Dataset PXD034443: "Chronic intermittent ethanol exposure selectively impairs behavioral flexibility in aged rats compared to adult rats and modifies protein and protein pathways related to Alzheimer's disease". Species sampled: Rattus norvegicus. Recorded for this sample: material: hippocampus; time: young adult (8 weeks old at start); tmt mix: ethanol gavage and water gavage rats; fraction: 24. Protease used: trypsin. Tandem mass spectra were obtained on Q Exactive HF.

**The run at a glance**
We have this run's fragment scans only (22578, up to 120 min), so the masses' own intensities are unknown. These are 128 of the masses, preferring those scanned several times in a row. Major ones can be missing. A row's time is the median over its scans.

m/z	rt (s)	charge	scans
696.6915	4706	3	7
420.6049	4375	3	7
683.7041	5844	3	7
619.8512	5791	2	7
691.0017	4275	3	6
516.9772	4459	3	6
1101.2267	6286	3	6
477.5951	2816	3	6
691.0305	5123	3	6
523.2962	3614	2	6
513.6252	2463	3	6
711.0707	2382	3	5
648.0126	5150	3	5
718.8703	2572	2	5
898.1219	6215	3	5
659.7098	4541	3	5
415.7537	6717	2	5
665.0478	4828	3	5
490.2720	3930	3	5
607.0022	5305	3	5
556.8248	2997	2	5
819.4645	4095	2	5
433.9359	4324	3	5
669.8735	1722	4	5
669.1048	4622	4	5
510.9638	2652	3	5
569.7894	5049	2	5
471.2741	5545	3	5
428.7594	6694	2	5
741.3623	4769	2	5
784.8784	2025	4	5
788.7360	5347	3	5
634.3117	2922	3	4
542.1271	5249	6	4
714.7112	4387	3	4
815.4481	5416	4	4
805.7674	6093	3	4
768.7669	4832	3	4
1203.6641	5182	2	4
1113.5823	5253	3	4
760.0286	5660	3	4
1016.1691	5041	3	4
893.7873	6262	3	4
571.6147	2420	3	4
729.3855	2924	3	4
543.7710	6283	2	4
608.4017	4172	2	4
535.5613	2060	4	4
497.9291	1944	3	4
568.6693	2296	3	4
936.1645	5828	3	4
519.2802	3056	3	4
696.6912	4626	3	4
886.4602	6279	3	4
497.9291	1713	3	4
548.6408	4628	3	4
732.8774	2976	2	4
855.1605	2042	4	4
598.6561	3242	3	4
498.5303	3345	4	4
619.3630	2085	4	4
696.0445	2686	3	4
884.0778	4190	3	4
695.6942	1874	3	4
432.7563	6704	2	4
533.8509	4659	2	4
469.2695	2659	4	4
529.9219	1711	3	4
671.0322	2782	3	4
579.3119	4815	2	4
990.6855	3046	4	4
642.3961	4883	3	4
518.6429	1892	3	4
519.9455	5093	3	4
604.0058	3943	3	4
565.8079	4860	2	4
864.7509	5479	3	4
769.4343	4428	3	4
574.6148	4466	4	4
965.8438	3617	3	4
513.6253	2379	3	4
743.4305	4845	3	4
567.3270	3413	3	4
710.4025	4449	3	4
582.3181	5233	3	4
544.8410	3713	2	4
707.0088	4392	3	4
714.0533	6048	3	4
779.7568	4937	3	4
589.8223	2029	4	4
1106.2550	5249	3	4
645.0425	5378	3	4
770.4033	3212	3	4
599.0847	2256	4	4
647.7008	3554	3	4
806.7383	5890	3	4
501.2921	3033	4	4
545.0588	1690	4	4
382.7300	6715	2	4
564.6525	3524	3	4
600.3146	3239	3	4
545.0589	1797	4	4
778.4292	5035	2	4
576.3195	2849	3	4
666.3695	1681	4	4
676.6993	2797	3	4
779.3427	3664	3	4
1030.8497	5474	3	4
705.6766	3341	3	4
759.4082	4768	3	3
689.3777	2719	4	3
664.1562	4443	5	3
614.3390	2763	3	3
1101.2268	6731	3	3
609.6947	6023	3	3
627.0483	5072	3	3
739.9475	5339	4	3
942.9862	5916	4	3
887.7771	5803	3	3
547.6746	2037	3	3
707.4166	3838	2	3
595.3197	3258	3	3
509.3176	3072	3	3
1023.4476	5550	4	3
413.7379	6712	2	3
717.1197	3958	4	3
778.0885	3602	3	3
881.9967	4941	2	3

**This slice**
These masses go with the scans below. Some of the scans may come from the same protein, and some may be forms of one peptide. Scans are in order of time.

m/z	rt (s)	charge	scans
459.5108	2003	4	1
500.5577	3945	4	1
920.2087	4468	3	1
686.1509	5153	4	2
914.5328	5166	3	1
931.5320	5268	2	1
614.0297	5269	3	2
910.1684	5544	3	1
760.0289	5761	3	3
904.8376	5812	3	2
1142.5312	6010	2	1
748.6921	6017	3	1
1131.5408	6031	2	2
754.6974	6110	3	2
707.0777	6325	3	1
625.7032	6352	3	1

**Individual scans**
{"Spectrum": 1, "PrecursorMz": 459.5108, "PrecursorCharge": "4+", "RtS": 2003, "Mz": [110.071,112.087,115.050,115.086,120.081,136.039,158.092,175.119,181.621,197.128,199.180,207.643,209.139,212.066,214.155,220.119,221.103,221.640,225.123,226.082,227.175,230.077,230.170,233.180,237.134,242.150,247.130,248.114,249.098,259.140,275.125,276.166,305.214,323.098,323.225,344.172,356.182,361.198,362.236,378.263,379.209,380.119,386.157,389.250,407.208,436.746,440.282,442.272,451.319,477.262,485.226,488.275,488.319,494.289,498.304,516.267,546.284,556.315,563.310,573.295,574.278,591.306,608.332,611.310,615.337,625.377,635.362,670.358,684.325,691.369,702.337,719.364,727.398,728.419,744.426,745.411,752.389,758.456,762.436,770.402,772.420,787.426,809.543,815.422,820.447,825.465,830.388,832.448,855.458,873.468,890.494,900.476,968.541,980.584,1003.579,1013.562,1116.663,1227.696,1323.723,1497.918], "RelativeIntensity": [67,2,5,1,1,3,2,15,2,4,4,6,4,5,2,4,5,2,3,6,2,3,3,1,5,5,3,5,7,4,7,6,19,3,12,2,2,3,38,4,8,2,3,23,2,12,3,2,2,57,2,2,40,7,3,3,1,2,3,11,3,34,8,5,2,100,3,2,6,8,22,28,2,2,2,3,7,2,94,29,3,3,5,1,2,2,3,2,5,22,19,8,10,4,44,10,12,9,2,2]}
Marked peaks: 110.071 [imm. H], 112.087 [imm. R-NH3], 158.092 [y1-NH3], 175.119 [y1], 199.180 [internal IL-CO], 209.139 [internal HV-CO], 214.155 [internal QI-CO], 227.175 [internal IL], 230.077 [internal DN], 237.134 [internal HV], 242.150 [internal QI], 247.130 [internal HH-CO], 259.140 [y2-NH3], 275.125 [internal HH], 276.166 [y2], 305.214 [cleaved tag], 362.236 [b1], 379.209 [internal LQH], 389.250 [y3], 436.746 [y7-H2O++], 477.262 [b2], 488.319 [y4], 516.267 [internal LQHH], 563.310 [a3], 573.295 [b3-H2O], 574.278 [b3-NH3], 591.306 [b3], 625.377 [y5], 691.369 [a4], 702.337 [b4-NH3], 719.364 [b4], 744.426 [y6-H2O], 745.411 [y6-NH3], 762.436 [y6], 815.422 [b5-NH3], 832.448 [b5], 873.468 [y7-NH3], 890.494 [y7], 1003.579 [y8], 1116.663 [y9], 1227.696 [y10-NH3]
Proposed peptide: [+304.2071]-GDNQILQHHVLTR
Confidence: almost certain

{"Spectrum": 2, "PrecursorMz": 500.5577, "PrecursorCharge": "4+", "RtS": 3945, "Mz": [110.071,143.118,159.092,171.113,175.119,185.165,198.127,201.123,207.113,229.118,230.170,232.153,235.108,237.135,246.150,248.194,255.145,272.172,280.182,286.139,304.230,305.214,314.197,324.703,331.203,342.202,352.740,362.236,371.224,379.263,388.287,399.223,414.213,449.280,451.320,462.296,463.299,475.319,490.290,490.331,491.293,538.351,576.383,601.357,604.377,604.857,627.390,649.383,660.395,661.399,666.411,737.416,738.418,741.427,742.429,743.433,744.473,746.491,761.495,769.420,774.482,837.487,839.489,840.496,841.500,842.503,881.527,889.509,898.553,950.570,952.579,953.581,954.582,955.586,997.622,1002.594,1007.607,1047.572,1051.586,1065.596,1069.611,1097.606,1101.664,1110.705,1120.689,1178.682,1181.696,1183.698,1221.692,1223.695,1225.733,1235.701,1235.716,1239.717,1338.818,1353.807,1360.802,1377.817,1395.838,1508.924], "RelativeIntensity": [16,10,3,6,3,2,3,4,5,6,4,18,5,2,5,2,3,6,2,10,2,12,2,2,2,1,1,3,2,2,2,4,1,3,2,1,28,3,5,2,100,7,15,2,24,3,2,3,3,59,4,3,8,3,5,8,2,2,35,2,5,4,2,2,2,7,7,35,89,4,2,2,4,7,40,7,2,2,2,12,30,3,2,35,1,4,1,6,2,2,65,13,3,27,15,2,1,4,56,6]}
Marked peaks: 110.071 [imm. H], 143.118 [internal IG-CO], 159.092 [imm. W], 171.113 [internal IG], 175.119 [y1], 201.123 [internal LD-CO], 229.118 [internal LD], 237.135 [internal VH], 255.145 [y2-NH3], 272.172 [y2], 286.139 [internal GLD], 305.214 [cleaved tag], 342.202 [internal LDL], 352.740 [y3++], 399.223 [internal IGLD], 463.299 [a1], 490.331 [internal GK[+304.2071]], 491.293 [b1], 576.383 [a2], 604.377 [b2], 604.857 [y8-NH3++], 627.390 [internal HGK[+304.2071]], 661.399 [b3], 744.473 [y4-NH3], 746.491 [a4], 761.495 [y4], 774.482 [b4], 881.527 [y5-NH3], 889.509 [b5], 898.553 [y5], 997.622 [y6], 1002.594 [b6], 1101.664 [b7], 1110.705 [y7], 1225.733 [y8], 1338.818 [y9], 1377.817 [y10-H2O], 1395.838 [y10], 1508.924 [y11]
Proposed peptide: [+304.2071]-WIGLDLVHGK[+304.2071]PR
Confidence: almost certain

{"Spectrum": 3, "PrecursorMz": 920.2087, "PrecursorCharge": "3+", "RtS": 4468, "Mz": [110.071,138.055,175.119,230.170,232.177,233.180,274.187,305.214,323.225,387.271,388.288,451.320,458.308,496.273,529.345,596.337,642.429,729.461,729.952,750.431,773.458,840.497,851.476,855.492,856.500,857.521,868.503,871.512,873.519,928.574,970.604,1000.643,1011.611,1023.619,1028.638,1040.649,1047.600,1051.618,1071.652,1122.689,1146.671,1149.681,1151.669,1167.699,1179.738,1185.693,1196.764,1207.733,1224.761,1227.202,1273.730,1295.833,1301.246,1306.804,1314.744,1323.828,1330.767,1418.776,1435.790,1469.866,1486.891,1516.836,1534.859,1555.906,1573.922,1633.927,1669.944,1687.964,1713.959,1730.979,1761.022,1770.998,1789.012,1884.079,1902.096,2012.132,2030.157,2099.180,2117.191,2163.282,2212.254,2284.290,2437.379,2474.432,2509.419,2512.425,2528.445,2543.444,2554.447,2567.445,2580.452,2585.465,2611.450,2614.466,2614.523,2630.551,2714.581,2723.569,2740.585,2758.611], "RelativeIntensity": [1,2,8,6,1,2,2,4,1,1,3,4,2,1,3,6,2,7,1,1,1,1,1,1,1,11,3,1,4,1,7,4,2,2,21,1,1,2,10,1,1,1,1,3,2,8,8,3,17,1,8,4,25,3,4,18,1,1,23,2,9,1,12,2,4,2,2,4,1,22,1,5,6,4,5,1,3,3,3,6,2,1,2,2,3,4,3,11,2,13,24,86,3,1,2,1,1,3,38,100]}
Marked peaks: 175.119 [y1], 274.187 [y2], 305.214 [cleaved tag], 387.271 [y3], 458.308 [y4], 529.345 [y5], 596.337 [b2], 642.429 [y6], 729.461 [y7], 840.497 [y8-NH3], 857.521 [y8], 970.604 [y9], 1000.643 [a3], 1011.611 [b3-NH3], 1028.638 [b3], 1071.652 [y10], 1185.693 [y11], 1196.764 [a5], 1207.733 [b5-NH3], 1224.761 [b5], 1295.833 [a6], 1306.804 [b6-NH3], 1323.828 [b6], 1418.776 [y13-NH3], 1435.790 [y13], 1469.866 [b7-NH3], 1486.891 [b7], 1516.836 [y14-H2O], 1534.859 [y14], 1555.906 [b8-H2O], 1573.922 [b8], 1633.927 [y15], 1669.944 [b9-H2O], 1687.964 [b9], 1713.959 [y16-NH3], 1730.979 [y16], 1761.022 [a10], 1770.998 [b10-H2O], 1789.012 [b10], 1884.079 [b11-H2O], 1902.096 [b11], 2012.132 [b12-H2O], 2030.157 [b12], 2099.180 [b13-H2O], 2117.191 [b13], 2163.282 [y17], 2212.254 [b14-H2O], 2284.290 [b15-NH3], 2758.611 [precursor]
Proposed peptide: [+304.2071]-QYK[+304.2071]PVVYSNTIQSLAAIVR
Confidence: almost certain

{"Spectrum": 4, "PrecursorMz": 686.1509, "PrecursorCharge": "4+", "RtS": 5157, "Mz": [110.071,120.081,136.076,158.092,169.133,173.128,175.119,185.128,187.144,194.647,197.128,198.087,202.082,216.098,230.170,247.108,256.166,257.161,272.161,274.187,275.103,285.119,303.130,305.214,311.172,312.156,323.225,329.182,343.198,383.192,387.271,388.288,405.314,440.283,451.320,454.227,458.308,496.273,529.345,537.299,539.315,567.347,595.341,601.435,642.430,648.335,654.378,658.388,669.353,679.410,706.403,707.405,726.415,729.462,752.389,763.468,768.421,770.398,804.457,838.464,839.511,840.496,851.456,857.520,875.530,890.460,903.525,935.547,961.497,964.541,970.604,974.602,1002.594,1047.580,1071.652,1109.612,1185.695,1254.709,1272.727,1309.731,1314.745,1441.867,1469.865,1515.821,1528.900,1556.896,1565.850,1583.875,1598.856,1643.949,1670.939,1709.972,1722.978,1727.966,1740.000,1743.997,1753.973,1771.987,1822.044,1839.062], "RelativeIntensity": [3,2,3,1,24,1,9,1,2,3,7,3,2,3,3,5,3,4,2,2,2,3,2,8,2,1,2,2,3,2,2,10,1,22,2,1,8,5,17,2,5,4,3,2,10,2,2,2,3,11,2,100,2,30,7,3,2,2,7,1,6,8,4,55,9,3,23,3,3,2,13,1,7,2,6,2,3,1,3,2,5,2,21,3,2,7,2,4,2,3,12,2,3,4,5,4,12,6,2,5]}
Compared with scan 3, the neutral mass is about 17.03 Da lighter. The peaks in common include that scan's y4, y5, y6, y7, y8, y9, y10 and y11. Moved by the same mass: that scan's b7 to 1469.865, b8 to 1556.896, b9 to 1670.939, b10 to 1771.987.
Marked peaks: 136.076 [imm. Y], 158.092 [y1-NH3], 175.119 [y1], 256.166 [internal LAA], 257.161 [y2-NH3], 272.161 [internal SLA], 274.187 [y2], 285.119 [internal SNT-H2O], 303.130 [internal SNT], 305.214 [cleaved tag], 311.172 [internal NTI-H2O], 329.182 [internal NTI], 343.198 [internal TIQ], 387.271 [y3], 458.308 [y4], 529.345 [y5], 642.430 [y6], 729.462 [y7], 839.511 [y8-H2O], 840.496 [y8-NH3], 857.520 [y8], 970.604 [y9], 1071.652 [y10], 1185.695 [y11], 1254.709 [y12-H2O], 1272.727 [y12], 1441.867 [a7], 1469.865 [b7], 1528.900 [a8], 1556.896 [b8], 1670.939 [b9], 1743.997 [a10], 1753.973 [b10-H2O], 1771.987 [b10]
Proposed peptide: [+304.2071]-Q[-17.0265]YK[+304.2071]PVVYSNTIQSLAAIVR
Confidence: more likely than not

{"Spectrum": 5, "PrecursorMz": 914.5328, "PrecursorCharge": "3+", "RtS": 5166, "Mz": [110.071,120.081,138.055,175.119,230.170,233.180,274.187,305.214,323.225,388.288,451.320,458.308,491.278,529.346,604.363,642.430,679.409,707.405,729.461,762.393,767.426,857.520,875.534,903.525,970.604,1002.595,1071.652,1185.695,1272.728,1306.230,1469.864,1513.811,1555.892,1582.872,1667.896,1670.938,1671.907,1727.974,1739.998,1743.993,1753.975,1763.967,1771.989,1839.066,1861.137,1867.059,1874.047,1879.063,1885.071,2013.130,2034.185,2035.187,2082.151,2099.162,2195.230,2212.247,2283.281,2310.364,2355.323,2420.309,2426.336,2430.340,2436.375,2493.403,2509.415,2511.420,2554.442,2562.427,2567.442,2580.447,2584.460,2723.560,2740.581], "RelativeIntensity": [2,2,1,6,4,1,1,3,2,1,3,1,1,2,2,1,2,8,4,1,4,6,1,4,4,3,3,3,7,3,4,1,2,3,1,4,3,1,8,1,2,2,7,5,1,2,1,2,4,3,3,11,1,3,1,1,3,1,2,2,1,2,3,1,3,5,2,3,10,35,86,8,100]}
Against scan 3, this peptide measures about 17.03 Da lighter. Recurring here: that scan's y4, y5, y6, y7, y8, y9, y10 and y11. Shifted by that mass: scan 3's b7 to 1469.864, b9 to 1670.938, b10 to 1771.989, b11 to 1885.071, b12 to 2013.130.
Marked peaks: 175.119 [y1], 274.187 [y2], 305.214 [cleaved tag], 458.308 [y4], 529.346 [y5], 642.430 [y6], 729.461 [y7], 857.520 [y8], 970.604 [y9], 1071.652 [y10], 1185.695 [y11], 1272.728 [y12], 1469.864 [b7], 1670.938 [b9], 1743.993 [a10], 1753.975 [b10-H2O], 1771.989 [b10], 1867.059 [b11-H2O], 1885.071 [b11], 2013.130 [b12], 2082.151 [b13-H2O], 2195.230 [b14-H2O], 2355.323 [b16]
Proposed peptide: [+304.2071]-Q[-17.0265]YK[+304.2071]PVVYSNTIQSLAAIVR
Confidence: more likely than not

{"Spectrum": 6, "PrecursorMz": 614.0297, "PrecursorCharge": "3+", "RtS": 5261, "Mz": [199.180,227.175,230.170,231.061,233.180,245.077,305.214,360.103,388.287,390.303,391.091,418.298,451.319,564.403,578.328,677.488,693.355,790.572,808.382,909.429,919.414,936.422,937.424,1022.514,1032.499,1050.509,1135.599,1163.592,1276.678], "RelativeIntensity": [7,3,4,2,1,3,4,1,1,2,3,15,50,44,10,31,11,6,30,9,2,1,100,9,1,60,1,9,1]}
Marked peaks: 199.180 [internal LI-CO], 227.175 [internal LI], 231.061 [internal DD], 245.077 [internal DE], 305.214 [cleaved tag], 360.103 [internal DDE], 390.303 [a1], 391.091 [internal C[+57.0215]DD], 418.298 [b1], 451.319 [y1], 564.403 [y2], 578.328 [b2], 677.488 [y3], 693.355 [b3], 790.572 [y4], 808.382 [b4], 909.429 [a5], 919.414 [b5-H2O], 937.424 [b5], 1022.514 [a6], 1032.499 [b6-H2O], 1050.509 [b6], 1135.599 [a7], 1163.592 [b7], 1276.678 [b8]
Proposed peptide: [+304.2071]-IC[+57.0215]DDELILIK[+304.2071]
Confidence: almost certain

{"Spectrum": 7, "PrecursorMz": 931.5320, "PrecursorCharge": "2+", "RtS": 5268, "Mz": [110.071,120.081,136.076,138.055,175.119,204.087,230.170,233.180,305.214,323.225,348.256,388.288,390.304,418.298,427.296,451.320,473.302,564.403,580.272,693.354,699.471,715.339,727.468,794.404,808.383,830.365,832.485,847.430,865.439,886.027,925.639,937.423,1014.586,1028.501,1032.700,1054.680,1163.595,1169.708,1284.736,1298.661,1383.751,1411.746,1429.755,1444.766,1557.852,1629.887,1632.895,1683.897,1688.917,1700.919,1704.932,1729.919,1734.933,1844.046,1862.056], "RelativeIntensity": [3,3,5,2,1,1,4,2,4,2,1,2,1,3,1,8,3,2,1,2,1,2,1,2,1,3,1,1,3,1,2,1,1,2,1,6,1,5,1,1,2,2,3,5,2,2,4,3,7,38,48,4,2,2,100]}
Marked peaks: none
Proposed peptide: unassigned

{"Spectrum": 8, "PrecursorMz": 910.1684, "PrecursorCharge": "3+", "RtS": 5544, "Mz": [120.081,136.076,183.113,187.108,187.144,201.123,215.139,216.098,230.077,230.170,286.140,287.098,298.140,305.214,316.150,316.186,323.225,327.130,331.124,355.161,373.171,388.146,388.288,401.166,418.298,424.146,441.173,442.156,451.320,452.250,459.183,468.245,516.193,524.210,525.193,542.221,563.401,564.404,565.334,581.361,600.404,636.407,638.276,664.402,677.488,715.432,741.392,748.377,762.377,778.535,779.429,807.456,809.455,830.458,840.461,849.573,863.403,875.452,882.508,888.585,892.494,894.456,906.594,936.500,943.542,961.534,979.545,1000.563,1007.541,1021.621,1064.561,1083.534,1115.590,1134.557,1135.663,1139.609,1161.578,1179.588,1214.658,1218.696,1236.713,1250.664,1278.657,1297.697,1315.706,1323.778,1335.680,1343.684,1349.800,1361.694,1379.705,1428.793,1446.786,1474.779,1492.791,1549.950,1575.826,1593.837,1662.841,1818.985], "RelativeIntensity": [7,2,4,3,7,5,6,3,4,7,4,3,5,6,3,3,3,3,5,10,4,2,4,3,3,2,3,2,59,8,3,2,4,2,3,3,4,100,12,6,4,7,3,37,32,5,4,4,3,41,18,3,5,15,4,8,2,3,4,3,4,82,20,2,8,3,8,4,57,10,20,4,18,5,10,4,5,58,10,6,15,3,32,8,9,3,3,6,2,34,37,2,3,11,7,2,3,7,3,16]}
Marked peaks: 183.113 [internal VT-H2O], 187.144 [internal TI-CO], 201.123 [internal VT], 215.139 [internal TI], 216.098 [internal TN], 230.077 [internal ND], 286.140 [internal DIG], 287.098 [internal NDG], 298.140 [internal DVT-H2O], 305.214 [cleaved tag], 316.150 [internal DVT], 316.186 [internal TIT], 331.124 [internal TND], 373.171 [internal GDVT], 388.146 [internal TNDG], 401.166 [internal DDIG], 451.320 [y1], 452.250 [b1], 564.404 [y2], 565.334 [b2], 600.404 [b3-CH4SO], 636.407 [a3], 664.402 [b3], 677.488 [y3], 715.432 [b4-CH4SO], 778.535 [y4], 779.429 [b4], 830.458 [b5-CH4SO], 849.573 [y5], 888.585 [y6-H2O], 894.456 [b5], 906.594 [y6], 943.542 [b6-CH4SO], 979.545 [a6], 1000.563 [b7-CH4SO], 1007.541 [b6], 1021.621 [y7], 1064.561 [b7], 1115.590 [b8-CH4SO], 1135.663 [y8], 1161.578 [b8-H2O], 1179.588 [b8], 1214.658 [b9-CH4SO], 1218.696 [y9-H2O], 1236.713 [y9], 1250.664 [a9], 1278.657 [b9], 1315.706 [b10-CH4SO], 1349.800 [y10], 1361.694 [b10-H2O], 1379.705 [b10], 1428.793 [b11-CH4SO], 1474.779 [b11-H2O], 1492.791 [b11], 1575.826 [b12-H2O], 1593.837 [b12]
Proposed peptide: [+304.2071]-M[+15.9949]LVDDIGDVTITNDGATILK[+304.2071]
Confidence: almost certain
Looks chimeric with: [+304.2071]-IYPEEM[+15.9949]IQTGISAIDGMNSIAR, 3+, precursor 910.46. Ions: 581.361 [b2], 748.377 [y7], 807.456 [b4], 863.403 [y8], 936.500 [b5], 1083.534 [b6], 1134.557 [y11]

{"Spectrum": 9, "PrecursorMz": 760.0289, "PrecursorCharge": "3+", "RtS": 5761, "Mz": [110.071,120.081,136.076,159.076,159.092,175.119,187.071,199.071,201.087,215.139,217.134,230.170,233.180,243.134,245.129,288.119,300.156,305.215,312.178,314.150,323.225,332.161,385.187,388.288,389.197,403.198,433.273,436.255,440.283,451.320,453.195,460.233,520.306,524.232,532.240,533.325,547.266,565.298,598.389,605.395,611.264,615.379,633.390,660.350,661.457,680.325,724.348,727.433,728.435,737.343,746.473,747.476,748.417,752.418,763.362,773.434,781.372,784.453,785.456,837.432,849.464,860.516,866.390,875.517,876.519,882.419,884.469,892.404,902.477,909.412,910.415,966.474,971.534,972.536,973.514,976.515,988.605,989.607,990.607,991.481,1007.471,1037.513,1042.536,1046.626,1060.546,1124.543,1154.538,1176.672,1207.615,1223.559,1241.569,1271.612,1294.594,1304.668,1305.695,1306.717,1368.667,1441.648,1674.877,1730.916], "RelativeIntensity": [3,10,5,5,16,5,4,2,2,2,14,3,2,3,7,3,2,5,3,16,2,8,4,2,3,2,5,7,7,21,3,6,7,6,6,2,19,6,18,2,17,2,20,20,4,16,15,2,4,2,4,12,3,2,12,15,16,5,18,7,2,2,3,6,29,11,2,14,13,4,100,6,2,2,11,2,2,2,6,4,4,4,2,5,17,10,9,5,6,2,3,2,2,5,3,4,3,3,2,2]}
Marked peaks: 120.081 [imm. F], 175.119 [y1], 288.119 [internal SAE], 305.215 [cleaved tag], 314.150 [internal PFS-H2O], 332.161 [internal PFS], 389.197 [y3-CH4SO], 403.198 [internal PFSA], 436.255 [b1], 453.195 [y3], 460.233 [y4-CH4SO], 524.232 [y4], 532.240 [internal PFSAE], 547.266 [y5-CH4SO], 565.298 [b2], 611.264 [y5], 660.350 [y6-CH4SO], 680.325 [b3], 724.348 [y6], 763.362 [b4-H2O], 773.434 [y7-CH4SO], 781.372 [b4], 837.432 [y7], 882.419 [a5], 892.404 [b5-H2O], 902.477 [y8-CH4SO], 910.415 [b5], 966.474 [y8], 973.514 [y9-CH4SO], 1007.471 [b6], 1037.513 [y9], 1060.546 [y10-CH4SO], 1124.543 [y10], 1154.538 [b7], 1207.615 [y11-CH4SO], 1223.559 [b8-H2O], 1241.569 [b8], 1271.612 [y11], 1294.594 [b9-H2O], 1304.668 [y12-CH4SO], 1368.667 [y12], 1441.648 [b10]
Proposed peptide: [+304.2071]-MEDTEPFSAELLSAMM[+15.9949]R
Confidence: about even
Not ruled out: [+304.2071]-MEDTEPFSAELLSAM[+15.9949]MR (about even)

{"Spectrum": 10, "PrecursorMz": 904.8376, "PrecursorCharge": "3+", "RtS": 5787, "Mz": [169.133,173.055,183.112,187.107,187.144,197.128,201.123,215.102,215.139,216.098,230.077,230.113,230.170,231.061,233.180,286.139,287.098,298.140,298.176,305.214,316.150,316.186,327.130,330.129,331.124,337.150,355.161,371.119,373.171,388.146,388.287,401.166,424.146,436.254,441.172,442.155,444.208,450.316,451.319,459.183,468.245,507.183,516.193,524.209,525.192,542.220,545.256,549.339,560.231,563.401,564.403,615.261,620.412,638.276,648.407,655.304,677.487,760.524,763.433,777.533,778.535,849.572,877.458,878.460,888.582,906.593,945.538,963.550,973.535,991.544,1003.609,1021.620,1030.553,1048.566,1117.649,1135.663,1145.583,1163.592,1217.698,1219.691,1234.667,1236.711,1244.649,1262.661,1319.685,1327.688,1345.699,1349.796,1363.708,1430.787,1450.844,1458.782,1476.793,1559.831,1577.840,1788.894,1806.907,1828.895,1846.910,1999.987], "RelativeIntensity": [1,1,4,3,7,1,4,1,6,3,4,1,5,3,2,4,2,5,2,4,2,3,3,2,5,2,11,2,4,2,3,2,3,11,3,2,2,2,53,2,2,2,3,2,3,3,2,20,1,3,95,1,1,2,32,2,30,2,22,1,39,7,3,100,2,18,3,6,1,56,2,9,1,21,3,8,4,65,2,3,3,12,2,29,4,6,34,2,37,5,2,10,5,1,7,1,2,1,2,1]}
Against scan 8, this peptide measures about 15.99 Da lighter. Shared peaks include that scan's y3, y4, y5, y6, y7, y8, y9 and y10. Shifted by that mass: scan 8's b1 to 436.254, b2 to 549.339, b3 to 648.407, b4 to 763.433, b5 to 878.460.
Marked peaks: 173.055 [internal GD], 183.112 [internal VT-H2O], 187.107 [internal VD-CO], 187.144 [internal TI-CO], 197.128 [internal TI-H2O], 201.123 [internal VT], 215.102 [internal VD], 215.139 [internal TI], 216.098 [internal TN], 230.077 [internal ND], 230.113 [internal GAT], 231.061 [internal DD], 286.139 [internal DIG], 287.098 [internal NDG], 298.140 [internal DVT-H2O], 298.176 [internal TIT-H2O], 305.214 [cleaved tag], 316.150 [internal DVT], 316.186 [internal TIT], 330.129 [internal VDD], 331.124 [internal TND], 373.171 [internal GDVT], 388.146 [internal TNDG], 401.166 [internal DDIG], 436.254 [b1], 444.208 [internal ITND], 451.319 [y1], 549.339 [b2], 564.403 [y2], 620.412 [a3], 648.407 [b3], 677.487 [y3], 760.524 [y4-H2O], 763.433 [b4], 778.535 [y4], 849.572 [y5], 878.460 [b5], 888.582 [y6-H2O], 906.593 [y6], 963.550 [a6], 973.535 [b6-H2O], 991.544 [b6], 1003.609 [y7-H2O], 1021.620 [y7], 1030.553 [b7-H2O], 1048.566 [b7], 1117.649 [y8-H2O], 1135.663 [y8], 1145.583 [b8-H2O], 1163.592 [b8], 1219.691 [y9-NH3], 1234.667 [a9], 1236.711 [y9], 1244.649 [b9-H2O], 1262.661 [b9], 1345.699 [b10-H2O], 1349.796 [y10], 1363.708 [b10], 1450.844 [y11], 1458.782 [b11-H2O], 1476.793 [b11], 1559.831 [b12-H2O], 1577.840 [b12], 1788.894 [b14-H2O], 1806.907 [b14], 1846.910 [b15-NH3]
Proposed peptide: [+304.2071]-MLVDDIGDVTITNDGATILK[+304.2071]
Confidence: almost certain

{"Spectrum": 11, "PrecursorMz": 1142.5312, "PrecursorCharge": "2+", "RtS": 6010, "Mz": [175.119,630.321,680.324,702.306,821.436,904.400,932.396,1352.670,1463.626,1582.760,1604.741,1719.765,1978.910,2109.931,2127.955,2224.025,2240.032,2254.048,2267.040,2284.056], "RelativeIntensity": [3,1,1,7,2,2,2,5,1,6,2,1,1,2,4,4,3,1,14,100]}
Marked peaks: 175.119 [y1], 702.306 [b3], 821.436 [y7], 904.400 [a5], 932.396 [b5], 1352.670 [y12], 1463.626 [b10], 1582.760 [y14], 1978.910 [b15], 2109.931 [b16], 2284.056 [precursor]
Proposed peptide: [+304.2071]-MEDTEPFSAELLSAMMR plus a sodium ion in place of a proton (+21.982 Da), site not determined
Confidence: about even

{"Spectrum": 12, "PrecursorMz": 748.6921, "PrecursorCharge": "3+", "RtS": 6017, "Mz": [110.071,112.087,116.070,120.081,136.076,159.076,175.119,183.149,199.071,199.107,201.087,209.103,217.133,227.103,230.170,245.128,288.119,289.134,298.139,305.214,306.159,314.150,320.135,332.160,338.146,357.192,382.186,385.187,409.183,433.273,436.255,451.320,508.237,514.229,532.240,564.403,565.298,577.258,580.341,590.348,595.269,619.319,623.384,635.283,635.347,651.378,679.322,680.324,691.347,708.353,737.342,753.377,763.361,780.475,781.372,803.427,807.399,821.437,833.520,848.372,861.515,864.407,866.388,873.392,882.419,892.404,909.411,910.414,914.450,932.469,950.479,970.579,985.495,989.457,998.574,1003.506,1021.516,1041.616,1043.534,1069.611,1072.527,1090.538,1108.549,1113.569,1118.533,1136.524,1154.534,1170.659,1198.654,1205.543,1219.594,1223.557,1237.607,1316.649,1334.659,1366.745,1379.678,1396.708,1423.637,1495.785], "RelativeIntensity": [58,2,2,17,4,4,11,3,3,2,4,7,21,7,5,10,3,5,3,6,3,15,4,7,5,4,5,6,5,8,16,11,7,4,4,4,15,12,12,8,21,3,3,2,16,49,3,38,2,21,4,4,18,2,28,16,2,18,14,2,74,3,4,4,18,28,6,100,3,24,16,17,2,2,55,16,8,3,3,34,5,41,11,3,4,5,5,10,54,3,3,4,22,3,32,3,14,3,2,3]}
Marked peaks: 112.087 [imm. R-NH3], 120.081 [imm. F], 159.076 [internal SA], 175.119 [y1], 199.107 [internal EP-CO], 201.087 [internal AE], 217.133 [internal PF-CO], 227.103 [internal EP], 245.128 [internal PF], 289.134 [y2-NH3], 298.139 [y5++], 305.214 [cleaved tag], 306.159 [y2], 314.150 [internal PFS[-18.0106]], 385.187 [internal PFS[-18.0106]A], 436.255 [b1], 508.237 [y4], 514.229 [internal PFS[-18.0106]AE], 565.298 [b2], 577.258 [y5-H2O], 595.269 [y5], 680.324 [b3], 708.353 [y6], 753.377 [a4], 763.361 [b4-H2O], 781.372 [b4], 803.427 [y7-H2O], 821.437 [y7], 882.419 [a5], 892.404 [b5-H2O], 910.414 [b5], 932.469 [y8-H2O], 950.479 [y8], 989.457 [b6-H2O], 1003.506 [y9-H2O], 1021.516 [y9], 1072.527 [y10-H2O], 1090.538 [y10], 1136.524 [b7-H2O], 1154.534 [b7], 1205.543 [b8-H2O], 1219.594 [y11-H2O], 1223.557 [b8], 1237.607 [y11], 1316.649 [y12-H2O], 1334.659 [y12], 1423.637 [b10]
Proposed peptide: [+304.2071]-MEDTEPFS[-18.0106]AELLSAMMR
Confidence: more likely than not
Not ruled out: [+304.2071]-MEDTEPFSAE[-18.0106]LLSAMMR (less likely)

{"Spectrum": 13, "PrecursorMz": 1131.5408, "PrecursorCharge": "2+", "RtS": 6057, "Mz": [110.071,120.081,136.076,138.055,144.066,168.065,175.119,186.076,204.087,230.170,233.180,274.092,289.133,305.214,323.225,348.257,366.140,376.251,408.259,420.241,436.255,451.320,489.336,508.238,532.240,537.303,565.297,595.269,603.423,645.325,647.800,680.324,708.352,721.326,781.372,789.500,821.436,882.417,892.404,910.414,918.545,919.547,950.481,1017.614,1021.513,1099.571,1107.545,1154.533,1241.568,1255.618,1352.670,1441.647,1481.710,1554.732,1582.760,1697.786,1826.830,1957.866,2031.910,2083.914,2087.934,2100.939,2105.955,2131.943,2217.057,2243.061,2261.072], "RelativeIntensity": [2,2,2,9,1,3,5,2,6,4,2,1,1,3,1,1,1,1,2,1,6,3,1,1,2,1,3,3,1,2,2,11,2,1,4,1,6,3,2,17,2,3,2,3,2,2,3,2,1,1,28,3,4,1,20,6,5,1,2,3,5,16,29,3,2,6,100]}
Marked peaks: 120.081 [imm. F], 175.119 [y1], 289.133 [y2-NH3], 305.214 [cleaved tag], 408.259 [a1], 436.255 [b1], 508.238 [y4], 532.240 [internal PFSAE], 537.303 [a2], 565.297 [b2], 595.269 [y5], 645.325 [internal PFSAEL], 680.324 [b3], 708.352 [y6], 781.372 [b4], 821.436 [y7], 882.417 [a5], 892.404 [b5-H2O], 910.414 [b5], 950.481 [y8], 1021.513 [y9], 1154.533 [b7], 1241.568 [b8], 1255.618 [y11], 1352.670 [y12], 1441.647 [b10], 1481.710 [y13], 1554.732 [b11], 1582.760 [y14], 1697.786 [y15], 1826.830 [y16]
Proposed peptide: [+304.2071]-MEDTEPFSAELLSAMMR
Confidence: almost certain

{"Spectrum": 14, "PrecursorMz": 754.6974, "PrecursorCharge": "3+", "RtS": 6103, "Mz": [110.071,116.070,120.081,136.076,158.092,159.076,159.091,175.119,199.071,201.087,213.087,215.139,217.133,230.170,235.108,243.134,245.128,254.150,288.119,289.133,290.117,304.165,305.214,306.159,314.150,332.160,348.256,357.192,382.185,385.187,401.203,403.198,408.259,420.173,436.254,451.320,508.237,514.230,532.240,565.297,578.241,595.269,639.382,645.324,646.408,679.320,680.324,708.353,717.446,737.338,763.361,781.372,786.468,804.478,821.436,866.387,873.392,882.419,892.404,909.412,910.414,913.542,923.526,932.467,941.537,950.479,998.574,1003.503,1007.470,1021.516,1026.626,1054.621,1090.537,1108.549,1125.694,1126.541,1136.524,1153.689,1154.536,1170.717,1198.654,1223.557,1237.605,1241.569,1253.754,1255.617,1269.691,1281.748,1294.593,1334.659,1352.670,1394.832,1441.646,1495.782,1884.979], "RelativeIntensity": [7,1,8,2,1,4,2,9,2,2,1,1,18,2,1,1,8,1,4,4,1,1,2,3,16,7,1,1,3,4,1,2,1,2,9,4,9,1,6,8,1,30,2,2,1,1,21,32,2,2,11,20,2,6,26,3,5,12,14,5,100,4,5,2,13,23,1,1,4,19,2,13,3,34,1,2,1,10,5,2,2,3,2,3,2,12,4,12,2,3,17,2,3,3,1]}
The same neutral mass as scan 13, in a different charge state. The peaks in common include scan 13's y4, y5, y6, y7, y8, y9, y11 and y12.
Marked peaks: 120.081 [imm. F], 158.092 [y1-NH3], 159.076 [internal SA], 175.119 [y1], 201.087 [internal AE], 215.139 [internal EL-CO], 217.133 [internal PF-CO], 235.108 [internal FS], 243.134 [internal EL], 245.128 [internal PF], 288.119 [internal SAE], 289.133 [y2-NH3], 290.117 [internal SAM], 305.214 [cleaved tag], 306.159 [y2], 314.150 [internal PFS-H2O], 332.160 [internal PFS], 401.203 [internal SAEL], 403.198 [internal PFSA], 408.259 [a1], 420.173 [y3-NH3], 436.254 [b1], 508.237 [y4], 532.240 [internal PFSAE], 565.297 [b2], 578.241 [y5-NH3], 595.269 [y5], 645.324 [internal PFSAEL], 680.324 [b3], 708.353 [y6], 763.361 [b4-H2O], 781.372 [b4], 821.436 [y7], 882.419 [a5], 892.404 [b5-H2O], 910.414 [b5], 932.467 [y8-H2O], 950.479 [y8], 1003.503 [y9-H2O], 1007.470 [b6], 1021.516 [y9], 1090.537 [y10-H2O], 1108.549 [y10], 1126.541 [a7], 1136.524 [b7-H2O], 1154.536 [b7], 1223.557 [b8-H2O], 1237.605 [y11-H2O], 1241.569 [b8], 1255.617 [y11], 1294.593 [b9-H2O], 1334.659 [y12-H2O], 1352.670 [y12], 1441.646 [b10]
Proposed peptide: [+304.2071]-MEDTEPFSAELLSAMMR
Confidence: almost certain

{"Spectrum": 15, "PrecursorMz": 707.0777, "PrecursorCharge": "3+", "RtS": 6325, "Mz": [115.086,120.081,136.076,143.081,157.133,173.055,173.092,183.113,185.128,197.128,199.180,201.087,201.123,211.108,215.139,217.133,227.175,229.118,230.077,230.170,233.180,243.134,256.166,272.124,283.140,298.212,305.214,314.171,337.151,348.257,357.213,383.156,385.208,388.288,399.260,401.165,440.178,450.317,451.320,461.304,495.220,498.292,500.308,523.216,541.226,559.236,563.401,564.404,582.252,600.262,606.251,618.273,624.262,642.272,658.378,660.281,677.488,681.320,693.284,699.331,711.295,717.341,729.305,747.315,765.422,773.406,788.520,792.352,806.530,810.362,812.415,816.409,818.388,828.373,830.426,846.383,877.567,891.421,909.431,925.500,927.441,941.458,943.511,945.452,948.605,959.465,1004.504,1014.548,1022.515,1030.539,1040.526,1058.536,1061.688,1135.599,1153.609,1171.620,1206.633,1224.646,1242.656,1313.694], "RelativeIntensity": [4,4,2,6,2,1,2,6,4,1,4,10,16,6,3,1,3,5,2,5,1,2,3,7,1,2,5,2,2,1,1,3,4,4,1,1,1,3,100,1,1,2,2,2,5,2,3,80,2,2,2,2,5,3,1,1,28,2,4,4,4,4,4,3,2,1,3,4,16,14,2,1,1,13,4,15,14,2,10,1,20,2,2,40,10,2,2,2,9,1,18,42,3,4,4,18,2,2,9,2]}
Marked peaks: 115.086 [internal AA-CO], 143.081 [internal AA], 157.133 [internal IA-CO], 173.055 [internal GD], 173.092 [internal AE-CO], 185.128 [internal IA], 199.180 [internal II-CO], 201.087 [internal AE], 201.123 [a2], 211.108 [b2-H2O], 215.139 [internal EL-CO], 227.175 [internal II], 229.118 [b2], 230.077 [internal GDG], 243.134 [internal EL], 256.166 [internal IAA], 272.124 [internal VGD], 298.212 [internal IIA], 305.214 [cleaved tag], 314.171 [internal AEL], 383.156 [b4-H2O], 385.208 [internal IAAE], 399.260 [internal SVVI], 401.165 [b4], 440.178 [b5-H2O], 451.320 [y1], 541.226 [b6-H2O], 559.236 [b6], 564.404 [y2], 642.272 [b7-H2O], 660.281 [b7], 677.488 [y3], 729.305 [b8-H2O], 747.315 [b8], 788.520 [y4-H2O], 806.530 [y4], 818.388 [a9], 828.373 [b9-H2O], 846.383 [b9], 877.567 [y5], 927.441 [b10-H2O], 945.452 [b10], 948.605 [y6], 1030.539 [a11], 1040.526 [b11-H2O], 1058.536 [b11], 1061.688 [y7], 1153.609 [b12-H2O], 1171.620 [b12], 1224.646 [b13-H2O], 1242.656 [b13], 1313.694 [b14]
Proposed peptide: EVGDGTTSVVIIAAELLK[+304.2071]
Confidence: almost certain

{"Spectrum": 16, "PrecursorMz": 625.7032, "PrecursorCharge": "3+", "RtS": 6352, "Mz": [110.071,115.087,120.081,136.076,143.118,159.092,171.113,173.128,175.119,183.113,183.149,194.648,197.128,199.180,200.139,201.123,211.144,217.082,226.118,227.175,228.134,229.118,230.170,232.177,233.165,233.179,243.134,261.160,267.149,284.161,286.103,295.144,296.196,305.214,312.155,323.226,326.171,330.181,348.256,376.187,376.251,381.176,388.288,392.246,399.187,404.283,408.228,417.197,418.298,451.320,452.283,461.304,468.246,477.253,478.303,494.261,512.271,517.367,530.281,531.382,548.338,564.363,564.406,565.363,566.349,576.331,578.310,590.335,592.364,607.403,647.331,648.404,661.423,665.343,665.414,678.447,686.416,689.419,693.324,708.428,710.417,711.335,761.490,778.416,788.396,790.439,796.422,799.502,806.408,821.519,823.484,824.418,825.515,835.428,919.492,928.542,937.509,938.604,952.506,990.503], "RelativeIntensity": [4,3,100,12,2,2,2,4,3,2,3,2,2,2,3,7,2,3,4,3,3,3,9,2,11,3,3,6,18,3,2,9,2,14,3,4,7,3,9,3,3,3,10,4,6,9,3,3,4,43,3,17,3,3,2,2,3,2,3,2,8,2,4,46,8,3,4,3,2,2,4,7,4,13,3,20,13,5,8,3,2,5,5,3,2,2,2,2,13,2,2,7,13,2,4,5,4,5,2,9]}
Marked peaks: 120.081 [imm. F], 173.128 [internal SI-CO], 183.113 [internal SI-H2O], 199.180 [internal II-CO], 200.139 [internal LN-CO], 201.123 [internal SI], 217.082 [internal DT], 227.175 [internal II], 228.134 [internal LN], 229.118 [internal ID], 233.165 [internal FI-CO], 261.160 [internal FI], 267.149 [a2], 295.144 [b2], 305.214 [cleaved tag], 376.187 [internal FID], 408.228 [b3], 417.197 [internal IDTS], 451.320 [y1], 548.338 [y2-NH3], 565.363 [y2], 661.423 [y3-NH3], 678.447 [y3], 693.324 [b6-H2O], 711.335 [b6], 796.422 [a7], 806.408 [b7-H2O], 824.418 [b7], 825.515 [y4], 919.492 [b8-H2O], 937.509 [b8], 938.604 [y5]
Proposed peptide: FFIDTSIILFLNK[+304.2071]
Confidence: almost certain

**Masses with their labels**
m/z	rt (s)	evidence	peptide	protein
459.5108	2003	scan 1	[+304.2071]-GDNQILQHHVLTR	Ston2
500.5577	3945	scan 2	[+304.2071]-WIGLDLVHGK[+304.2071]PR	Tcp1
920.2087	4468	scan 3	[+304.2071]-QYK[+304.2071]PVVYSNTIQSLAAIVR	Gnao1
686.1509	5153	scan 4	[+304.2071]-Q[-17.0265]YK[+304.2071]PVVYSNTIQSLAAIVR (uncertain)	Gnao1, if the peptide is right
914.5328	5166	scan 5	[+304.2071]-Q[-17.0265]YK[+304.2071]PVVYSNTIQSLAAIVR (uncertain)	Gnao1, if the peptide is right
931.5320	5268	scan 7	not assigned	-
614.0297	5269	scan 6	[+304.2071]-IC[+57.0215]DDELILIK[+304.2071]	Tcp1
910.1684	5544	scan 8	[+304.2071]-M[+15.9949]LVDDIGDVTITNDGATILK[+304.2071]	Tcp1
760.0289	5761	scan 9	[+304.2071]-MEDTEPFSAELLSAMM[+15.9949]R (site uncertain)	Gnao1
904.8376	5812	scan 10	[+304.2071]-MLVDDIGDVTITNDGATILK[+304.2071]	Tcp1
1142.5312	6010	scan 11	[+304.2071]-MEDTEPFSAELLSAMMR + a sodium ion in place of a proton (+21.982 Da) (site open) (only a guess)	Gnao1, if the peptide is right
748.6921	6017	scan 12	[+304.2071]-MEDTEPFS[-18.0106]AELLSAMMR (site uncertain)	Gnao1
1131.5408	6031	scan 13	[+304.2071]-MEDTEPFSAELLSAMMR	Gnao1
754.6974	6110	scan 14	[+304.2071]-MEDTEPFSAELLSAMMR	Gnao1
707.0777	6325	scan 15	EVGDGTTSVVIIAAELLK[+304.2071]	Tcp1
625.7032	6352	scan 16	FFIDTSIILFLNK[+304.2071]	Gnao1

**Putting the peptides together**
- Scans 2, 6, 8, 10 and 15: 4 peptides of T-complex protein 1 subunit alpha (Tcp1, P28480). These scans cover residues 44-63, 85-102, 356-365 and 485-496 of its 556 residues.
- Scans 3, 9, 12, 13, 14 and 16: 3 peptides of Guanine nucleotide-binding protein G(o) subunit alpha (Gnao1, P59215). These scans cover residues 68-86, 114-130 and 259-271 of its 354 residues. Scans 4, 5 and 11 may belong here too.